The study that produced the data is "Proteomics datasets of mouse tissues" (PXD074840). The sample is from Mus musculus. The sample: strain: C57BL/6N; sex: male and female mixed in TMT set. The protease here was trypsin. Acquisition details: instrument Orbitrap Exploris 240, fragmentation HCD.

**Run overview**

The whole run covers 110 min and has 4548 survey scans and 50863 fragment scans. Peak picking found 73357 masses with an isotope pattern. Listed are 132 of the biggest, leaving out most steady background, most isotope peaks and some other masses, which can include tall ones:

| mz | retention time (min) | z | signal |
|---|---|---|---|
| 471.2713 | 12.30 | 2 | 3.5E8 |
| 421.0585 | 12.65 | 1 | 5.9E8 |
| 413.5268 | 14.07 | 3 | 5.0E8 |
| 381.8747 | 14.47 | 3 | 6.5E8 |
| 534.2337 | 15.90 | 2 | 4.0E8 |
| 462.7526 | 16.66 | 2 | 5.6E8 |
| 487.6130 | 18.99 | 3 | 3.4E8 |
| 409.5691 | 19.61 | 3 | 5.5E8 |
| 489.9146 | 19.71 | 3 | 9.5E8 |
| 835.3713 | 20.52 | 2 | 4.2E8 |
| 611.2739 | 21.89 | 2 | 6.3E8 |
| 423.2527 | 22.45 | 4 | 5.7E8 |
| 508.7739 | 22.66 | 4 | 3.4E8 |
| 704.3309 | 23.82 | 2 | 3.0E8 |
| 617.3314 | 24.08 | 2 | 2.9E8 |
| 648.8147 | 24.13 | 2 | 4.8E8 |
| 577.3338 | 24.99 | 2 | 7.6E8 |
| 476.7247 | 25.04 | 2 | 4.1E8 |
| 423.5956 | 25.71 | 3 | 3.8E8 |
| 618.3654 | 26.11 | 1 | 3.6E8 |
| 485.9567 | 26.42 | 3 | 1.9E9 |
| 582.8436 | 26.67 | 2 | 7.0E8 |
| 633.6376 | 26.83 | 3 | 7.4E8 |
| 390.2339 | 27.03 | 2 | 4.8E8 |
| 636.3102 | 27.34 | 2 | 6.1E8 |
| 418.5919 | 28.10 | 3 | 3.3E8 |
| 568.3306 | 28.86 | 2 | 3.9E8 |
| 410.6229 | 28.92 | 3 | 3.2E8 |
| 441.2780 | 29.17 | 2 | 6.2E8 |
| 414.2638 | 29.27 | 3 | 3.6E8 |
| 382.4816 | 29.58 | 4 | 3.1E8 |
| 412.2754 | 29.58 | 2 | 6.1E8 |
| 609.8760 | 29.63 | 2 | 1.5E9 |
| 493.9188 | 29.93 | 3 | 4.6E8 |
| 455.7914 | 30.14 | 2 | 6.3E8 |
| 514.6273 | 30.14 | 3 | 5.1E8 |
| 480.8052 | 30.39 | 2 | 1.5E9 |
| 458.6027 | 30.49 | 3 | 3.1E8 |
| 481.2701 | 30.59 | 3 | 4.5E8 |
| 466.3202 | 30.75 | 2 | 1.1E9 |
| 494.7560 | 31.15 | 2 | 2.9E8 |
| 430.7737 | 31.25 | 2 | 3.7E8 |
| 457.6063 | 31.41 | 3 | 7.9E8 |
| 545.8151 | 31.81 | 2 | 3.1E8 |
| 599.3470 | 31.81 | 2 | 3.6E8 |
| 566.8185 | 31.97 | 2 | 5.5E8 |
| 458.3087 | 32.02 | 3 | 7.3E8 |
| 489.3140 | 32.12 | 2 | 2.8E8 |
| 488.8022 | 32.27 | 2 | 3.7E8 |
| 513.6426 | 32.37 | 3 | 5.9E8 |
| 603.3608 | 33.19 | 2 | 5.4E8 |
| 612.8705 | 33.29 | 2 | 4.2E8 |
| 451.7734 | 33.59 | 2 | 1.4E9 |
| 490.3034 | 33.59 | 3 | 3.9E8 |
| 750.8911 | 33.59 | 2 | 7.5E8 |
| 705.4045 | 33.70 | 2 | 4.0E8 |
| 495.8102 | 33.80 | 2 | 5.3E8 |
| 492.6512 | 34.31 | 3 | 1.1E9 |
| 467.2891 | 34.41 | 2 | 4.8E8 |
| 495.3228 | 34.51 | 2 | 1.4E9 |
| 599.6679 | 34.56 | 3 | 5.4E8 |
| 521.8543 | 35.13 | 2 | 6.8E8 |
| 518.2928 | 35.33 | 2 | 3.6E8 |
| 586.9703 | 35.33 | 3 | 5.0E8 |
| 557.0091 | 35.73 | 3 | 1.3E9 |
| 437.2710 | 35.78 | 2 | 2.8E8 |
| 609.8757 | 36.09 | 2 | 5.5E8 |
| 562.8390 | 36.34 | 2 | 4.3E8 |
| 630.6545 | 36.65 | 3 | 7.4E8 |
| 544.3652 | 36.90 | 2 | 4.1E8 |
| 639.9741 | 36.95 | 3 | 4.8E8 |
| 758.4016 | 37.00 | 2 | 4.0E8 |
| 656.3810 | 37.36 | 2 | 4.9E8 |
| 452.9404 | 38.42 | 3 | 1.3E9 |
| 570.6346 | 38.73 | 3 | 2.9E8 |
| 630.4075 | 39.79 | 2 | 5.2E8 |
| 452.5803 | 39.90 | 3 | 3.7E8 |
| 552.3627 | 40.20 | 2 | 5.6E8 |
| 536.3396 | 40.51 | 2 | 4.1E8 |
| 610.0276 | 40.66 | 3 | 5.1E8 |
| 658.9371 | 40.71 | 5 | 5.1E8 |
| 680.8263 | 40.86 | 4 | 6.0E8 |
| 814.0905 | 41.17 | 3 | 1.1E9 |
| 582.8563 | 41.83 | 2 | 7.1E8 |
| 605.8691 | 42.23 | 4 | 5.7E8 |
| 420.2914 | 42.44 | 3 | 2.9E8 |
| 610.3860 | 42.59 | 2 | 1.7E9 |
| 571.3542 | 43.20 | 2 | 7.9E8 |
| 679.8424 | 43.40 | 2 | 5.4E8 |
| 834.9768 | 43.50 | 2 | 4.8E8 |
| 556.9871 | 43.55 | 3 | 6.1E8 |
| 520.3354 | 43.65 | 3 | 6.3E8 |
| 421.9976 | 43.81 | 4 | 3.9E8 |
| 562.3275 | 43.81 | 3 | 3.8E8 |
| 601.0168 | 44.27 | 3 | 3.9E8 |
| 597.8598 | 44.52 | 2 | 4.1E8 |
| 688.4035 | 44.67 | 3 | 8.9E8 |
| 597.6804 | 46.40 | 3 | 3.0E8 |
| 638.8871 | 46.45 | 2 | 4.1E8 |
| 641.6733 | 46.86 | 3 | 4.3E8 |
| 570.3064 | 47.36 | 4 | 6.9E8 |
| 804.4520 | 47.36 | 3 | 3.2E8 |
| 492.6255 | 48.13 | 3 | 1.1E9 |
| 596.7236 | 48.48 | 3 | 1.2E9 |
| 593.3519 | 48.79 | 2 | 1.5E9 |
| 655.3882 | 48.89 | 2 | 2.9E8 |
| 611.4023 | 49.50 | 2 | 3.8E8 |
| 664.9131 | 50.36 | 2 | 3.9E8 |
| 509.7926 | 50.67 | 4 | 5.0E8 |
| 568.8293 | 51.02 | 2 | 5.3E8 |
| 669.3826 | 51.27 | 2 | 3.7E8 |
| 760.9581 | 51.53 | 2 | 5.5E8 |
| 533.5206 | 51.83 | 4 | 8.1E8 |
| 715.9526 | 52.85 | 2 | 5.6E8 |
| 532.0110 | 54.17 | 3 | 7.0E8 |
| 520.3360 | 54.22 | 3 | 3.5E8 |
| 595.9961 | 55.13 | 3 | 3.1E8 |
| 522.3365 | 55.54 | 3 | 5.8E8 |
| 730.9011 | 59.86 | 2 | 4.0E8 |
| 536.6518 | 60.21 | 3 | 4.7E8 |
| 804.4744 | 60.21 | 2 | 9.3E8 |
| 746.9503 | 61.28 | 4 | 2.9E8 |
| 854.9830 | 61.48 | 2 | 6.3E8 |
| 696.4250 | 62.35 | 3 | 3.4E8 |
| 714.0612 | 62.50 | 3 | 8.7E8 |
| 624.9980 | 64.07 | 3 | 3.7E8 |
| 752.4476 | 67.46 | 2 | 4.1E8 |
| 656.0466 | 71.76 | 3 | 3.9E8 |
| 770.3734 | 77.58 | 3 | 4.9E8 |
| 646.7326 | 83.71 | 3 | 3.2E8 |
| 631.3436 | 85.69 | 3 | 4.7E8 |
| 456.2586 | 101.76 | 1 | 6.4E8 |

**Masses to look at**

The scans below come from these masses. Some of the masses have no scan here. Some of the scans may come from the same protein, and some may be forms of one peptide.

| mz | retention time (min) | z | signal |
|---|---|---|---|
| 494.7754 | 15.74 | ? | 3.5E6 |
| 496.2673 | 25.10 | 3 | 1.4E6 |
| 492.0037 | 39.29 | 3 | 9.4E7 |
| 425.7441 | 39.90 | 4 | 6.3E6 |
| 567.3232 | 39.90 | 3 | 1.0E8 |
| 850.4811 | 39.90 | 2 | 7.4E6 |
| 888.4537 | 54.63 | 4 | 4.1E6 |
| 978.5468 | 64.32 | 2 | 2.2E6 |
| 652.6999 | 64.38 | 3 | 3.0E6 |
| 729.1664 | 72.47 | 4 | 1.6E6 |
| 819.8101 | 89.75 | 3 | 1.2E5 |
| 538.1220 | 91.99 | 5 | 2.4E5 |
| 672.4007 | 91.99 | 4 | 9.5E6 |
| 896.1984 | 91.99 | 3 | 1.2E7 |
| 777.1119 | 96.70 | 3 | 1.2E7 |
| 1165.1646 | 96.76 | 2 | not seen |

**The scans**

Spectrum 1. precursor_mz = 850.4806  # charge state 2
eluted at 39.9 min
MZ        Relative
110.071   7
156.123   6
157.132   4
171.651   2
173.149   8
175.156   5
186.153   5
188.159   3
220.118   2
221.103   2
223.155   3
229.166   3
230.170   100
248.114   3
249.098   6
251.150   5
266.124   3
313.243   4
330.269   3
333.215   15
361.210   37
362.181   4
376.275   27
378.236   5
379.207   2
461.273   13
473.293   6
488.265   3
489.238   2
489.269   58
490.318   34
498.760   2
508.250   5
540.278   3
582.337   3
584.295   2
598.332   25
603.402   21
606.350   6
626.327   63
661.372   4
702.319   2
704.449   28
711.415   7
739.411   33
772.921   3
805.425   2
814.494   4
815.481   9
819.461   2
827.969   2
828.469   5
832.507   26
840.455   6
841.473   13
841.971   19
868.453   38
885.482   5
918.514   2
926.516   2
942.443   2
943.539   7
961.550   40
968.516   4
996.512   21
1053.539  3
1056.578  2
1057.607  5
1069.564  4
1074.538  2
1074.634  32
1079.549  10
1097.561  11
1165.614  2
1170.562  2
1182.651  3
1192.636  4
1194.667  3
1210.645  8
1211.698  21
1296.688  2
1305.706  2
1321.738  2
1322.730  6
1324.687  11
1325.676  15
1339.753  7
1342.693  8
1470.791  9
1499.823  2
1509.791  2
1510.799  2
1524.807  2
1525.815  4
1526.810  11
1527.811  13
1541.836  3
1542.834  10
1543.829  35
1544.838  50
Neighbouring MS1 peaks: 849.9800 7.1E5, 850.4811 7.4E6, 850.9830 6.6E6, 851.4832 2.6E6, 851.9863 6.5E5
First choice: (tmt)-MQHLEQTLNK(tmt) - very high, 99%
Source protein: Alpha-1-antitrypsin 1-4 (Serpina1d, Q00897) (or a close relative)
Peak assignments:
- y1, 376.275
- y2, 490.318
- y3, 603.402
- y4, 704.449
- y5, 832.507
- y6, 961.550
- y7, 1074.634
- y8, 1211.698
- y8^2+, 606.350
- y9, 1339.753
- b1, 361.210
- b2, 489.269
- b3, 626.327
- b4, 739.411
- b5, 868.453
- b6, 996.512
- b6^2+, 498.760
- b7, 1097.561
- b8, 1210.645
- b9, 1324.687
- y2-17, 473.293
- y5-18, 814.494
- y5-17, 815.481
- y6-18, 943.539
- y7-17, 1057.607
- y8-17, 1194.667
- y9-18, 1321.738
- y9-17, 1322.730
- y9-18^2+, 661.372
- b7-18, 1079.549
- b7-18^2+, 540.278
- b8-18, 1192.636
- a1, 333.215
- a2, 461.273
- a3, 598.332
- a4, 711.415
- a5, 840.455
- a6, 968.516
- a7, 1069.564
- a8, 1182.651
- a9, 1296.688
- parent-18^2+, 841.473
- parent-17^2+, 841.971
- int. HL-28, 223.155
- int. HL, 251.150
- int. QH, 266.124
- int. QHL, 379.207
- int. QHLE, 508.250
- H immonium, 110.071
- tag ion, 230.170

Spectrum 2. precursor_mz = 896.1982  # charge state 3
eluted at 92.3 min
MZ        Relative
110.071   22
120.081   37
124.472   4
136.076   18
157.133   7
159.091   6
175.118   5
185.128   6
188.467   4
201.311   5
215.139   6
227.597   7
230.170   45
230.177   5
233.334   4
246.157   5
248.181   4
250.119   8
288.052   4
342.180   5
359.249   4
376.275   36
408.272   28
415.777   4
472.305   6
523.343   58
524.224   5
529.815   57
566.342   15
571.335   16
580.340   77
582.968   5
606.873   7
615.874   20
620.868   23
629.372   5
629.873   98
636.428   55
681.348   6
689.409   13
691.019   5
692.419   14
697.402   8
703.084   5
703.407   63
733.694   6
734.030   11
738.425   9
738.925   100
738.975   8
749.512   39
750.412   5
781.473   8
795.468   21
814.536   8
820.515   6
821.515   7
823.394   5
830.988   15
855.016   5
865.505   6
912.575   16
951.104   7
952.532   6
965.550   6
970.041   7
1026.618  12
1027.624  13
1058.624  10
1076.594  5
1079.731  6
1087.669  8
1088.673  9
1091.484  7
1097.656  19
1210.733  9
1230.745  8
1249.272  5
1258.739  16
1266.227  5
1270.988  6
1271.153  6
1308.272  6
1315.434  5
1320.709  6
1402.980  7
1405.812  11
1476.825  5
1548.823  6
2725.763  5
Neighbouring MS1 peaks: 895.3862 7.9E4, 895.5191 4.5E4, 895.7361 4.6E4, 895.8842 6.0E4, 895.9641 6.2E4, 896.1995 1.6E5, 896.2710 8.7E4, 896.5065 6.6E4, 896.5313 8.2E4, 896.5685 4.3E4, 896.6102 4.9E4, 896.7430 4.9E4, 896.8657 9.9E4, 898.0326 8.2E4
First choice: (tmt)-K(tmt)LDQDTVFALANYILFK(tmt) - very high, 99%
Source protein: Alpha-1-antitrypsin 1-4 (Serpina1d, Q00897) (or a close relative)
Peak assignments:
- y1, 376.275
- y2, 523.343
- y3, 636.428
- y4, 749.512
- y5, 912.575
- y6, 1026.618
- y7, 1097.656
- y8, 1210.733
- b3^2+, 408.272
- b4^2+, 472.305
- b5, 1058.624
- b5^2+, 529.815
- b6^2+, 580.340
- b7, 1258.739
- b7^2+, 629.873
- b8, 1405.812
- b8^2+, 703.407
- b9^2+, 738.925
- b10^2+, 795.468
- b11^2+, 830.988
- y1-17, 359.249
- b6-18^2+, 571.335
- b7-18^2+, 620.868
- a7, 1230.745
- int. AL-28, 157.133
- int. AL, 185.128
- F immonium, 120.081
- Y immonium, 136.076
- tag ion, 230.170
- y6 M+1, 1027.624

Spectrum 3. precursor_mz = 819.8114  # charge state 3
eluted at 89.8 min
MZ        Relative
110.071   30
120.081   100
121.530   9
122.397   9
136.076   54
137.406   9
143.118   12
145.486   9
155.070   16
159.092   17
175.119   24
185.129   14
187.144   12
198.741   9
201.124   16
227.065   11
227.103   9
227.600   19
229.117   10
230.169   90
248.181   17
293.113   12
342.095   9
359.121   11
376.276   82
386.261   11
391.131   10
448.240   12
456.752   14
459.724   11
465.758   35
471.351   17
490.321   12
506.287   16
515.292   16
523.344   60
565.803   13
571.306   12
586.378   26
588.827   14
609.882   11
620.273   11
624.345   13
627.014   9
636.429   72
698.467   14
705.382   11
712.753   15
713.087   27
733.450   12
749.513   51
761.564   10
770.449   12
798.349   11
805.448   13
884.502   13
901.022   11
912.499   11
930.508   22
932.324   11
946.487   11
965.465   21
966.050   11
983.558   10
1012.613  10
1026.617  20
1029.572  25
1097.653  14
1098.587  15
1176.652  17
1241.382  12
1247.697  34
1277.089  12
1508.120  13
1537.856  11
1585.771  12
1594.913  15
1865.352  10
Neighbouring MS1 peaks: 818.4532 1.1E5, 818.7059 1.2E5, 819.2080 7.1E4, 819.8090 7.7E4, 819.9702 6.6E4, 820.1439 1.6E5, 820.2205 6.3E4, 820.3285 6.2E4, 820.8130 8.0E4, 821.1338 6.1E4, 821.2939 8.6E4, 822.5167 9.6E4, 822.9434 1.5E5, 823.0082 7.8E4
Relative to scan 2, the neutral mass is about 229.16 Da lighter. Shared peaks include scan 2's y1, y2, y3, y4, y6 and y7. Moved by the same mass, divided by the ion's charge: that scan's b6^2+ to 465.758, b7 to 1029.572, b7^2+ to 515.292, b8 to 1176.652, b8^2+ to 588.827.
First choice: K(tmt)LDQDTVFALANYILFK(tmt) - very high, 98%
Source protein: Alpha-1-antitrypsin 1-4 (Serpina1d, Q00897) (or a close relative)
Peak assignments:
- y1, 376.276
- y2, 523.344
- y3, 636.429
- y4, 749.513
- y6, 1026.617
- y7, 1097.653
- b2, 471.351
- b3, 586.378
- b6, 930.508
- b6^2+, 465.758
- b7, 1029.572
- b7^2+, 515.292
- b8, 1176.652
- b8^2+, 588.827
- b9, 1247.697
- b9^2+, 624.345
- b6-18, 912.499
- b6-18^2+, 456.752
- b7-18^2+, 506.287
- int. AL, 185.129
- int. TV, 201.124
- int. LD, 229.117
- int. DQD, 359.121
- F immonium, 120.081
- Y immonium, 136.076
- tag ion, 230.169

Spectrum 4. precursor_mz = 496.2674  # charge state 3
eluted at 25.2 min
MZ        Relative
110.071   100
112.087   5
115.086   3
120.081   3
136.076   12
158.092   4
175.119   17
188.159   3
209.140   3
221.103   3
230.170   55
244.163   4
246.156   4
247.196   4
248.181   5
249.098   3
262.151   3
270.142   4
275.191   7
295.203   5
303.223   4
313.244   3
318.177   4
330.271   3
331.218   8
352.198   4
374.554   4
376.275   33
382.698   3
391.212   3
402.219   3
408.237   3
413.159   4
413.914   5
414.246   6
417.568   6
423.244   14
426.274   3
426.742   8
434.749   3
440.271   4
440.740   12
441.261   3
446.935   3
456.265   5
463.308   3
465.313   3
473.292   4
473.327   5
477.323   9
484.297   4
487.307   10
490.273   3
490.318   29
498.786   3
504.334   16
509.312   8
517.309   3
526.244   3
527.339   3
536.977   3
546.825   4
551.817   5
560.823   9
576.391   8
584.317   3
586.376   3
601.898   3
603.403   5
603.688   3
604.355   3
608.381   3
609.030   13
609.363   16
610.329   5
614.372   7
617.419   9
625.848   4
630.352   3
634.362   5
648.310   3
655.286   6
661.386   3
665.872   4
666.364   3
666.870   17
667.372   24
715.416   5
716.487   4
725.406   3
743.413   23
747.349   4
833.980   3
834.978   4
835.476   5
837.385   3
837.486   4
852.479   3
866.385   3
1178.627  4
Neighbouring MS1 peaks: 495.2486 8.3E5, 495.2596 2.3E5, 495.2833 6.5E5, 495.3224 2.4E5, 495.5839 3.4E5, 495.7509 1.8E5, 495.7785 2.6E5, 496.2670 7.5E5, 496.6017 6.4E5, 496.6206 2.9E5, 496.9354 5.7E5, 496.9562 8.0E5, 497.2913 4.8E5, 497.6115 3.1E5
Compared with scan 1, this peptide measures about 213.17 Da lighter. The peaks in common include scan 1's y1, y2 and y3. Shifted by that mass: scan 1's b3 to 413.159, b4 to 526.244, b5 to 655.286.
First choice: M(ox)QHLEQTLNK(tmt) - low, 60% or MQH(ox)LEQTLNK(tmt) - low, 40%
Localization is not certain.
Source protein: Alpha-1-antitrypsin 1-4 (Serpina1d, Q00897) (or a close relative)
Peak assignments, assuming the first:
- y1, 376.275
- y2, 490.318
- y3, 603.403
- b3, 413.159
- b4, 526.244
- b5, 655.286
- y2-17, 473.292
- y3-17, 586.376
- b7-18, 866.385
- H immonium, 110.071
- tag ion, 230.170

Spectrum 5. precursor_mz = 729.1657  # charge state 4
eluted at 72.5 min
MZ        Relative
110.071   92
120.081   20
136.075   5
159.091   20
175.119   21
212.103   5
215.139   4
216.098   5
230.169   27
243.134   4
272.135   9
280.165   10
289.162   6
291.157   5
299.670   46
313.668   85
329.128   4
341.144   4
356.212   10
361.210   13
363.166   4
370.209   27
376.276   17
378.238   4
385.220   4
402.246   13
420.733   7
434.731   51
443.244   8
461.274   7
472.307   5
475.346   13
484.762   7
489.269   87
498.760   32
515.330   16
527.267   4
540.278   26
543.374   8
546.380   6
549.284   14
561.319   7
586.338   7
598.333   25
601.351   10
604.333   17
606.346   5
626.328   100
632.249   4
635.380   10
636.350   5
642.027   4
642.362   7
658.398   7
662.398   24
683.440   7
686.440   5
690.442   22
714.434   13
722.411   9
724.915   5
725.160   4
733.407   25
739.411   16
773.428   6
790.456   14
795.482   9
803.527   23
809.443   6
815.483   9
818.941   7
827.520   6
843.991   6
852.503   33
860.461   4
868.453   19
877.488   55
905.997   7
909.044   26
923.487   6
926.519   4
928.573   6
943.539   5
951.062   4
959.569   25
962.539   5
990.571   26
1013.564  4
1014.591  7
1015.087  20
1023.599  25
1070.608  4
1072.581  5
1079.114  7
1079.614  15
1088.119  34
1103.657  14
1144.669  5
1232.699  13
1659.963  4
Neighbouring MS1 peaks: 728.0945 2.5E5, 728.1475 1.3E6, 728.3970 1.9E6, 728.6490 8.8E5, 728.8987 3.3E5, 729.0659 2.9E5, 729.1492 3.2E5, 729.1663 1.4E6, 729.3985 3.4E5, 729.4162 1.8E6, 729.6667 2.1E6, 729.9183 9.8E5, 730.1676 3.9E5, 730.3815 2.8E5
Compared with scan 1, the neutral mass is about 1213.69 Da heavier. Shared peaks include that scan's b1, b2, b3, b4, b5 and b6^2+.
First choice: (tmt)-MQHLEQTLNK(tmt)ELISQFLLNR - very high, 99%
Source protein: Alpha-1-antitrypsin 1-4 (Serpina1d, Q00897)
Peak assignments:
- y1, 175.119
- y2, 289.162
- y3, 402.246
- y4, 515.330
- y5, 662.398
- y6, 790.456
- y7, 877.488
- y8, 990.571
- y9, 1103.657
- y10, 1232.699
- y11^2+, 795.482
- y12^2+, 852.503
- y13^2+, 909.044
- y14^2+, 959.569
- y15^2+, 1023.599
- y16^2+, 1088.119
- y17^2+, 1144.669
- b1, 361.210
- b2, 489.269
- b3, 626.328
- b3^2+, 313.668
- b4, 739.411
- b4^2+, 370.209
- b5, 868.453
- b5^2+, 434.731
- b6^2+, 498.760
- b7^2+, 549.284
- b10^3+, 561.319
- b11^2+, 905.997
- b11^3+, 604.333
- b12^2+, 962.539
- b12^3+, 642.027
- y2-17, 272.135
- y3-17, 385.220
- y6-17, 773.428
- y7-17, 860.461
- y12-17^2+, 843.991
- y14-17^2+, 951.062
- y15-18^2+, 1014.591
- y15-17^2+, 1015.087
- y16-18^2+, 1079.114
- y16-17^2+, 1079.614
- b7-18^2+, 540.278
- a2, 461.274
- a3, 598.333
- int. TL, 215.139
- int. SQ, 216.098
- int. LE, 243.134
- int. SQF, 363.166
- int. NK(tmt), 472.307
- int. NK(tmt)E, 601.351
- int. TLNK(tmt), 686.440
- int. LNK(tmt)E, 714.434
- H immonium, 110.071
- F immonium, 120.081
- tag ion, 230.169
- b12^3+ M+1, 642.362
Likely also present: (tmt)-VEGAFPVTMLPGDGVGPELMHAVK(tmt) (4+), giving y1 376.276, y2 475.346, y3 546.380, b4 586.338, y4 683.440, b5 733.407

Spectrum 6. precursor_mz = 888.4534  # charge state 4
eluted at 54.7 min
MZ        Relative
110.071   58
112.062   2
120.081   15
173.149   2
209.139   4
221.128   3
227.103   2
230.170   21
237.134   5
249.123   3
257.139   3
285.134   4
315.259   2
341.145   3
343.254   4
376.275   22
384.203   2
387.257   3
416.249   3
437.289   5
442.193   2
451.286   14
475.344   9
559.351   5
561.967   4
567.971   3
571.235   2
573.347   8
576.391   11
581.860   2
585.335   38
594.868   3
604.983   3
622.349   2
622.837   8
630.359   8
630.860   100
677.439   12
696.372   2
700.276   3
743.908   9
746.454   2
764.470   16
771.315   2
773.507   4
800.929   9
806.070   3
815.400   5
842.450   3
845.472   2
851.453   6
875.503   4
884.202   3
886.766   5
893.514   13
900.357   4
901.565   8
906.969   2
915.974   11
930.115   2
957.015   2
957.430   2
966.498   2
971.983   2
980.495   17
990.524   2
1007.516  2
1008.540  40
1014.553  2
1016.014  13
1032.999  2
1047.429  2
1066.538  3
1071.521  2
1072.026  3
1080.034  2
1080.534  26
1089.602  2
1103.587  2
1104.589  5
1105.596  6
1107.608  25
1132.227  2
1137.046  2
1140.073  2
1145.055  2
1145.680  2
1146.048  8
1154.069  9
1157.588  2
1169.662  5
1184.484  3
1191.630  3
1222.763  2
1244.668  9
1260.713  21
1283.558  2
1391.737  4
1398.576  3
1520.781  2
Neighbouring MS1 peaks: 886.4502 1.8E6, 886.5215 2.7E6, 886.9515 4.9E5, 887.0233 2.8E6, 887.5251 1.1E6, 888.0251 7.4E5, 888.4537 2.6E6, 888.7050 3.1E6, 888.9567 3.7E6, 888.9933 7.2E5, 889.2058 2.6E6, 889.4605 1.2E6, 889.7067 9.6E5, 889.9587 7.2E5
First choice: (tmt)-WK(tmt)QPFDPENTEEAEFHVDESTTVK(tmt) - very high, 99%
Source protein: Alpha-1-antitrypsin 1-4 (Serpina1d, Q00897)
Peak assignments:
- y1, 376.275
- y2, 475.344
- y3, 576.391
- y4, 677.439
- y5, 764.470
- y6, 893.514
- y7, 1008.540
- y8, 1107.608
- y9, 1244.668
- y9^2+, 622.837
- y10, 1391.737
- y10^2+, 696.372
- y11, 1520.781
- y16^2+, 1032.999
- y18^2+, 1146.048
- b1, 416.249
- b2, 773.507
- b2^2+, 387.257
- b3, 901.565
- b3^2+, 451.286
- b5, 1145.680
- b5^2+, 573.347
- b6, 1260.713
- b6^2+, 630.860
- b8^2+, 743.908
- b9^2+, 800.929
- b10^2+, 851.453
- b11^2+, 915.974
- b12^2+, 980.495
- b13^2+, 1016.014
- b14^2+, 1080.534
- b15^2+, 1154.069
- b16^3+, 815.400
- b18^3+, 886.766
- y5-18, 746.454
- y6-18, 875.503
- y7-18, 990.524
- y8-18, 1089.602
- y18-18^2+, 1137.046
- b6-17^2+, 622.349
- b10-18^2+, 842.450
- b11-18^2+, 906.969
- b12-17^2+, 971.983
- b14-18^2+, 1071.521
- b14-17^2+, 1072.026
- b15-18^2+, 1145.055
- parent-17^4+, 884.202
- int. HV-28, 209.139
- int. PE, 227.103
- int. HV, 237.134
- int. FH-28, 257.139
- int. FH, 285.134
- int. PEN, 341.145
- int. FHV, 384.203
- int. PENT, 442.193
- int. PENTE, 571.235
- int. PENTEE, 700.276
- H immonium, 110.071
- F immonium, 120.081
- tag ion, 230.170

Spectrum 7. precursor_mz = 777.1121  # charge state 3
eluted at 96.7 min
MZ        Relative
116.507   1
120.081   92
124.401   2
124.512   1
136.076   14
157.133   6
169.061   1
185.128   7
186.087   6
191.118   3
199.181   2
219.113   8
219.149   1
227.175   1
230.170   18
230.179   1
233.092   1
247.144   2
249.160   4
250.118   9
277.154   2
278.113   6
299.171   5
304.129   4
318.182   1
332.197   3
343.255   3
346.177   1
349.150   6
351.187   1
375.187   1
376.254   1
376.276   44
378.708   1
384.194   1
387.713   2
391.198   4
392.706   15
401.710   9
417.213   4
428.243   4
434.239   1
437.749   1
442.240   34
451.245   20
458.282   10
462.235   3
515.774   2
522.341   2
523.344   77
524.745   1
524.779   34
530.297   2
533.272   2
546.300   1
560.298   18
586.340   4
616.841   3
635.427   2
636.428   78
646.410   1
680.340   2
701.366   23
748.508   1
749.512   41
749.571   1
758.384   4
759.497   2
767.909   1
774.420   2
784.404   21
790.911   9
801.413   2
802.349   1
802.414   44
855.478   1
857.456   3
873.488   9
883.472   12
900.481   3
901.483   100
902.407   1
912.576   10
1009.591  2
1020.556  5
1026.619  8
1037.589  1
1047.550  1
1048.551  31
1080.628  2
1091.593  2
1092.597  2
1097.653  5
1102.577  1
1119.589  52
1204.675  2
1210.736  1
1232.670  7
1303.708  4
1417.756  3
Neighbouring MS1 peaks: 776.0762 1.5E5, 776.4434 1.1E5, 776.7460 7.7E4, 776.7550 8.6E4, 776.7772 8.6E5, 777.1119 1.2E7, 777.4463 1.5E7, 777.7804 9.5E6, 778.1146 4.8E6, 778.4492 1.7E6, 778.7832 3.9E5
Relative to scan 3, this peptide measures about 128.10 Da lighter. Recurring here: scan 3's y1, y2, y3, y4, y6 and y7. Moved by the same mass: scan 3's b2 to 343.255 (b1 here), b3 to 458.282 (b2 here), b6 to 802.414 (b5 here), b7 to 901.483 (b6 here), b8 to 1048.551 (b7 here).
First choice: (tmt)-LDQDTVFALANYILFK(tmt) - very high, 99%
Source protein: Alpha-1-antitrypsin 1-4 (Serpina1d, Q00897) (or a close relative)
Peak assignments:
- y1, 376.276
- y2, 523.344
- y3, 636.428
- y4, 749.512
- y5, 912.576
- y6, 1026.619
- y7, 1097.653
- y8, 1210.736
- b1, 343.255
- b2, 458.282
- b3, 586.340
- b4, 701.366
- b5, 802.414
- b6, 901.483
- b7, 1048.551
- b8, 1119.589
- b9, 1232.670
- b10, 1303.708
- b11, 1417.756
- y6-17, 1009.591
- y7-17, 1080.628
- b5-18, 784.404
- b6-18, 883.472
- a5, 774.420
- a6, 873.488
- a7, 1020.556
- a8, 1091.593
- a9, 1204.675
- int. AL-28, 157.133
- int. AL, 185.128
- int. AN, 186.087
- int. FA-28, 191.118
- int. IL-28, 199.181
- int. FA, 219.113
- int. VF-28, 219.149
- int. IL, 227.175
- int. VF, 247.144
- int. YI-28, 249.160
- int. NY-28, 250.118
- int. YI, 277.154
- int. NY, 278.113
- int. LAN, 299.171
- int. VFA, 318.182
- int. FAL, 332.197
- int. ANY, 349.150
- int. NYI, 391.198
- int. LANY, 462.235
- F immonium, 120.081
- Y immonium, 136.076
- tag ion, 230.170
- a8 M+1, 1092.597

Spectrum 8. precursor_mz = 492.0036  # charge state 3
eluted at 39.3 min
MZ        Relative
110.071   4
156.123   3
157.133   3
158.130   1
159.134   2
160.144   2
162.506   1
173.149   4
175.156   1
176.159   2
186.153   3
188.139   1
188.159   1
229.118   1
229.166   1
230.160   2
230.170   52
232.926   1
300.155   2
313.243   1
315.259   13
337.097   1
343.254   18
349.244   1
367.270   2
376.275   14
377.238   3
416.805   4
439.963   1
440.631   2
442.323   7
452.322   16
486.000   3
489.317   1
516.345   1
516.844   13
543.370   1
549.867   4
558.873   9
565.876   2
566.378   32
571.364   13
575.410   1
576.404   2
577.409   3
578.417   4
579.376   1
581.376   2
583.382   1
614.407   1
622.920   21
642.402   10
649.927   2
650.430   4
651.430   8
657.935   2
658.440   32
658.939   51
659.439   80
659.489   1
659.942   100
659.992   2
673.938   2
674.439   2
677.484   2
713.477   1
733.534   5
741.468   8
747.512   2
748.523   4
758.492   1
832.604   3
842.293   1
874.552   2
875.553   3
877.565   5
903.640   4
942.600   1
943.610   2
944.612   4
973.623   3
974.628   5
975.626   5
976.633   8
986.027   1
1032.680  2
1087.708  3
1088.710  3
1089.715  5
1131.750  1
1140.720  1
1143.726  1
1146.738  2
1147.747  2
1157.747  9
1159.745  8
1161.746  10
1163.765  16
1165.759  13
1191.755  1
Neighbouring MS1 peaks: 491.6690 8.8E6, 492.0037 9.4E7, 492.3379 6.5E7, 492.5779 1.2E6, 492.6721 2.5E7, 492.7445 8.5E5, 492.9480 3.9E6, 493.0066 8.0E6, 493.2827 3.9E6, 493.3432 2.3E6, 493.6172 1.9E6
First choice: (tmt)-IVEAVK(tmt)K(tmt) - very high, 99%
Source protein: Alpha-1-antitrypsin 1-4 (Serpina1d, Q00897) (or a close relative)
Peak assignments:
- y1, 376.275
- y2, 733.534
- y2^2+, 367.270
- y3, 832.604
- y3^2+, 416.805
- y4, 903.640
- y4^2+, 452.322
- y5, 1032.680
- y5^2+, 516.844
- y6, 1131.750
- y6^2+, 566.378
- b1, 343.254
- b2, 442.323
- b3, 571.364
- b4, 642.402
- b5, 741.468
- b6^2+, 549.867
- a1, 315.259
- a3, 543.370
- a4, 614.407
- a5, 713.477
- parent-18^3+, 486.000
- int. VEA, 300.155
- tag ion, 230.170

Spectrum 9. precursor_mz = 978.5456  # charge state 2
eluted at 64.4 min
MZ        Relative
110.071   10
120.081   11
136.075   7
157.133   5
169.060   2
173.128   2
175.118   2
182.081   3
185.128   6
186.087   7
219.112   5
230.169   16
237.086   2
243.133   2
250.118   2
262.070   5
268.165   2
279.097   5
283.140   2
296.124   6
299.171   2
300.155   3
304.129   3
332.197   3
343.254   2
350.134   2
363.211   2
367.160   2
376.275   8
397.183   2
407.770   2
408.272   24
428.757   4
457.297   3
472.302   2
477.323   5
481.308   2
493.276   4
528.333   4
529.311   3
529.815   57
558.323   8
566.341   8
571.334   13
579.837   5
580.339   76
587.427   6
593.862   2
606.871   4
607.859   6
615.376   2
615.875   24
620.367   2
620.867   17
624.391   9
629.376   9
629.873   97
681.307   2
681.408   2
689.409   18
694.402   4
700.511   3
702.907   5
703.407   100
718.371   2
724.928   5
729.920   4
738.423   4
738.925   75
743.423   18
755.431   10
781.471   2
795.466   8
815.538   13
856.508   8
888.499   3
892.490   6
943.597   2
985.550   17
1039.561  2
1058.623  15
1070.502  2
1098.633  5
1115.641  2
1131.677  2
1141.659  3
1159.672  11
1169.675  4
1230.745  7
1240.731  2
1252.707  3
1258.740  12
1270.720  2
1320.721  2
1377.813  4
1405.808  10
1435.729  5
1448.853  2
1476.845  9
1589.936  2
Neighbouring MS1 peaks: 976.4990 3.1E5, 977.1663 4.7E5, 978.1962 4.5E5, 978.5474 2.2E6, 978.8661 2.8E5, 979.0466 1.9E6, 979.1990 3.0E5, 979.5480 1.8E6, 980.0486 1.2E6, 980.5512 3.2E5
Against scan 2, the neutral mass is about 730.50 Da lighter. Recurring here: scan 2's b5, b6^2+, b7, b7^2+, b8, b8^2+, b9^2+ and b10^2+. Shifted by that mass: scan 2's y5 to 182.081 (y1 here), y6 to 296.124 (y2 here), y7 to 367.160 (y3 here).
First choice: (tmt)-K(tmt)LDQDTVFALANY - very high, 99%
Source protein: Alpha-1-antitrypsin 1-4 (Serpina1d, Q00897) (or a close relative)
Peak assignments:
- y1, 182.081
- y2, 296.124
- y3, 367.160
- b1, 587.427
- b2, 700.511
- b3, 815.538
- b4, 943.597
- b5, 1058.623
- b6, 1159.672
- b6^2+, 580.339
- b7, 1258.740
- b7^2+, 629.873
- b8, 1405.808
- b8^2+, 703.407
- b9, 1476.845
- b9^2+, 738.925
- b10, 1589.936
- b10^2+, 795.466
- y2-17, 279.097
- y3-17, 350.134
- b6-18, 1141.659
- b6-18^2+, 571.334
- b7-18, 1240.731
- b7-18^2+, 620.867
- b8-18^2+, 694.402
- b9-18^2+, 729.920
- a6, 1131.677
- a7, 1230.745
- a8, 1377.813
- a9, 1448.853
- int. AL-28, 157.133
- int. AL, 185.128
- int. AN, 186.087
- int. FA, 219.112
- int. LAN, 299.171
- int. FAL, 332.197
- F immonium, 120.081
- Y immonium, 136.075
- tag ion, 230.169

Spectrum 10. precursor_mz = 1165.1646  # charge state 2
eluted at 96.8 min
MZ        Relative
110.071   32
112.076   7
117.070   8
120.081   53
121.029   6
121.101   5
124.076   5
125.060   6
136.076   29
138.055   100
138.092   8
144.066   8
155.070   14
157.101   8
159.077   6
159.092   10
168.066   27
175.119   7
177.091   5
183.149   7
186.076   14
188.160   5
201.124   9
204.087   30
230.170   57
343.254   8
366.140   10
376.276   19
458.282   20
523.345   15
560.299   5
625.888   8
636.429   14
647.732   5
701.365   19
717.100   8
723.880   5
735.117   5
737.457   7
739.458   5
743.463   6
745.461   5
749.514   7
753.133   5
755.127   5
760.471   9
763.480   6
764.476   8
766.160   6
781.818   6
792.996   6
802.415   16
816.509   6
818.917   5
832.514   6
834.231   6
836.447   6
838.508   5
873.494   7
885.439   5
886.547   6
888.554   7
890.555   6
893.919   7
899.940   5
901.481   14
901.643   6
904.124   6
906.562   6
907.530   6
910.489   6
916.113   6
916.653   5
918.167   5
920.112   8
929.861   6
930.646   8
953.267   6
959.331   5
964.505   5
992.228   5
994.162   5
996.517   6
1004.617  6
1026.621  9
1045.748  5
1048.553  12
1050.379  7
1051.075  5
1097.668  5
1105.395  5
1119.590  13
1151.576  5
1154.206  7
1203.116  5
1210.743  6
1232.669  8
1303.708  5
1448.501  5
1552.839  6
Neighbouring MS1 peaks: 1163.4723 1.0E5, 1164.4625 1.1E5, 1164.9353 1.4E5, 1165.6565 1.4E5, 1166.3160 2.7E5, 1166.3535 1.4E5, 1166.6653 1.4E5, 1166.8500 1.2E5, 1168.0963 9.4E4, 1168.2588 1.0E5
Same neutral mass as scan 7, in a different charge state and at about the same time. Shared peaks include that scan's b9, b10, y1, y2, y3, y4, y6 and y8.
First choice: (tmt)-LDQDTVFALANYILFK(tmt) - very high, 99%
Source protein: Alpha-1-antitrypsin 1-4 (Serpina1d, Q00897) (or a close relative)
Peak assignments:
- y1, 376.276
- y2, 523.345
- y3, 636.429
- y4, 749.514
- y6, 1026.621
- y8, 1210.743
- b1, 343.254
- b2, 458.282
- b4, 701.365
- b5, 802.415
- b6, 901.481
- b7, 1048.553
- b8, 1119.590
- b9, 1232.669
- b10, 1303.708
- a6, 873.494
- F immonium, 120.081
- Y immonium, 136.076
- tag ion, 230.170

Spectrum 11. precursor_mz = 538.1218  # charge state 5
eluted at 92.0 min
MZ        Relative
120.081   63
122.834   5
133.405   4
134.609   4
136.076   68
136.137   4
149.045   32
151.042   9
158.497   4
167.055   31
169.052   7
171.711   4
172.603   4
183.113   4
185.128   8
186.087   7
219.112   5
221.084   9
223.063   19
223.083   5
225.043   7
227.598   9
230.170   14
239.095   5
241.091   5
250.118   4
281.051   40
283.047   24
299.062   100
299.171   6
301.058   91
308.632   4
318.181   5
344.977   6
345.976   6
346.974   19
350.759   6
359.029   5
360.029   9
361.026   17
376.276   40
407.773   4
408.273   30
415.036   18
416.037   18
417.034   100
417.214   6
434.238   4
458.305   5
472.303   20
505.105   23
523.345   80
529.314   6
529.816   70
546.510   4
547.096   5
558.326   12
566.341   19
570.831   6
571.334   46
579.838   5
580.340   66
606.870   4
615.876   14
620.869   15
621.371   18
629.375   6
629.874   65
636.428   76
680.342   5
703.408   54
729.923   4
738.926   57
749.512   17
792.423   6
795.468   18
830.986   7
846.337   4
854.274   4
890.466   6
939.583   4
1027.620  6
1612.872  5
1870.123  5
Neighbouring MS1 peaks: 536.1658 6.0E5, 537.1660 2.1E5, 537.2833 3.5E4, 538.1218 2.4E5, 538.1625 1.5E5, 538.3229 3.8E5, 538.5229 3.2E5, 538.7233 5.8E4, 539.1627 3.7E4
The same neutral mass as scan 2, at another charge and at about the same time. Shared peaks include that scan's b8^2+, b9^2+, b10^2+, b11^2+, y1, y2, y3 and y4.
First choice: (tmt)-K(tmt)LDQDTVFALANYILFK(tmt) - very high, 99%
Source protein: Alpha-1-antitrypsin 1-4 (Serpina1d, Q00897) (or a close relative)
Peak assignments:
- y1, 376.276
- y2, 523.345
- y3, 636.428
- y4, 749.512
- b2^2+, 350.759
- b3^2+, 408.273
- b4^2+, 472.303
- b5^2+, 529.816
- b6^2+, 580.340
- b7^2+, 629.874
- b8^2+, 703.408
- b9^2+, 738.926
- b10^2+, 795.468
- b11^2+, 830.986
- b6-18^2+, 571.334
- b7-18^2+, 620.869
- b9-18^2+, 729.923
- int. AL, 185.128
- int. AN, 186.087
- int. FA, 219.112
- int. LAN, 299.171
- int. VFA, 318.181
- F immonium, 120.081
- Y immonium, 136.076
- tag ion, 230.170
- b7-18^2+ M+1, 621.371

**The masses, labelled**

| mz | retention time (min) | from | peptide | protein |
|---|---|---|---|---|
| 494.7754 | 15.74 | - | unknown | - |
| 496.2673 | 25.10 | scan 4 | M(ox)QHLEQTLNK(tmt) (site uncertain) | Serpina1d (or a close relative) |
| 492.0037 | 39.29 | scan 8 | (tmt)-IVEAVK(tmt)K(tmt) | Serpina1d (or a close relative) |
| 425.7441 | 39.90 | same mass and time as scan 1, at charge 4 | (tmt)-MQHLEQTLNK(tmt) | Serpina1d (or a close relative) |
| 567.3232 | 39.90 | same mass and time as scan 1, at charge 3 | (tmt)-MQHLEQTLNK(tmt) | Serpina1d (or a close relative) |
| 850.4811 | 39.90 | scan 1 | (tmt)-MQHLEQTLNK(tmt) | Serpina1d (or a close relative) |
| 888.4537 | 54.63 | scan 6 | (tmt)-WK(tmt)QPFDPENTEEAEFHVDESTTVK(tmt) | Serpina1d |
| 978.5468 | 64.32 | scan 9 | (tmt)-K(tmt)LDQDTVFALANY | Serpina1d (or a close relative) |
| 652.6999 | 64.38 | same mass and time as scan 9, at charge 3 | (tmt)-K(tmt)LDQDTVFALANY | Serpina1d (or a close relative) |
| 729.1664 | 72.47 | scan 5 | (tmt)-MQHLEQTLNK(tmt)ELISQFLLNR | Serpina1d |
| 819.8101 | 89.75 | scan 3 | K(tmt)LDQDTVFALANYILFK(tmt) | Serpina1d (or a close relative) |
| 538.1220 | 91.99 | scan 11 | (tmt)-K(tmt)LDQDTVFALANYILFK(tmt) | Serpina1d (or a close relative) |
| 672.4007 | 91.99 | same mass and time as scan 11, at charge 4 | (tmt)-K(tmt)LDQDTVFALANYILFK(tmt) | Serpina1d (or a close relative) |
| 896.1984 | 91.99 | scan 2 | (tmt)-K(tmt)LDQDTVFALANYILFK(tmt) | Serpina1d (or a close relative) |
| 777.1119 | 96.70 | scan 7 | (tmt)-LDQDTVFALANYILFK(tmt) | Serpina1d (or a close relative) |
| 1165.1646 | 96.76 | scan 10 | (tmt)-LDQDTVFALANYILFK(tmt) | Serpina1d (or a close relative) |

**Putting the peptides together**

- Scans 1, 2, 3, 4, 5, 6, 7, 8, 9, 10 and 11: 7 peptides of Alpha-1-antitrypsin 1-4 (Serpina1d, Q00897). These scans cover residues 187-209, 212-235 and 278-297 of its 413 residues. 5 of the peptides could also come from a close relative.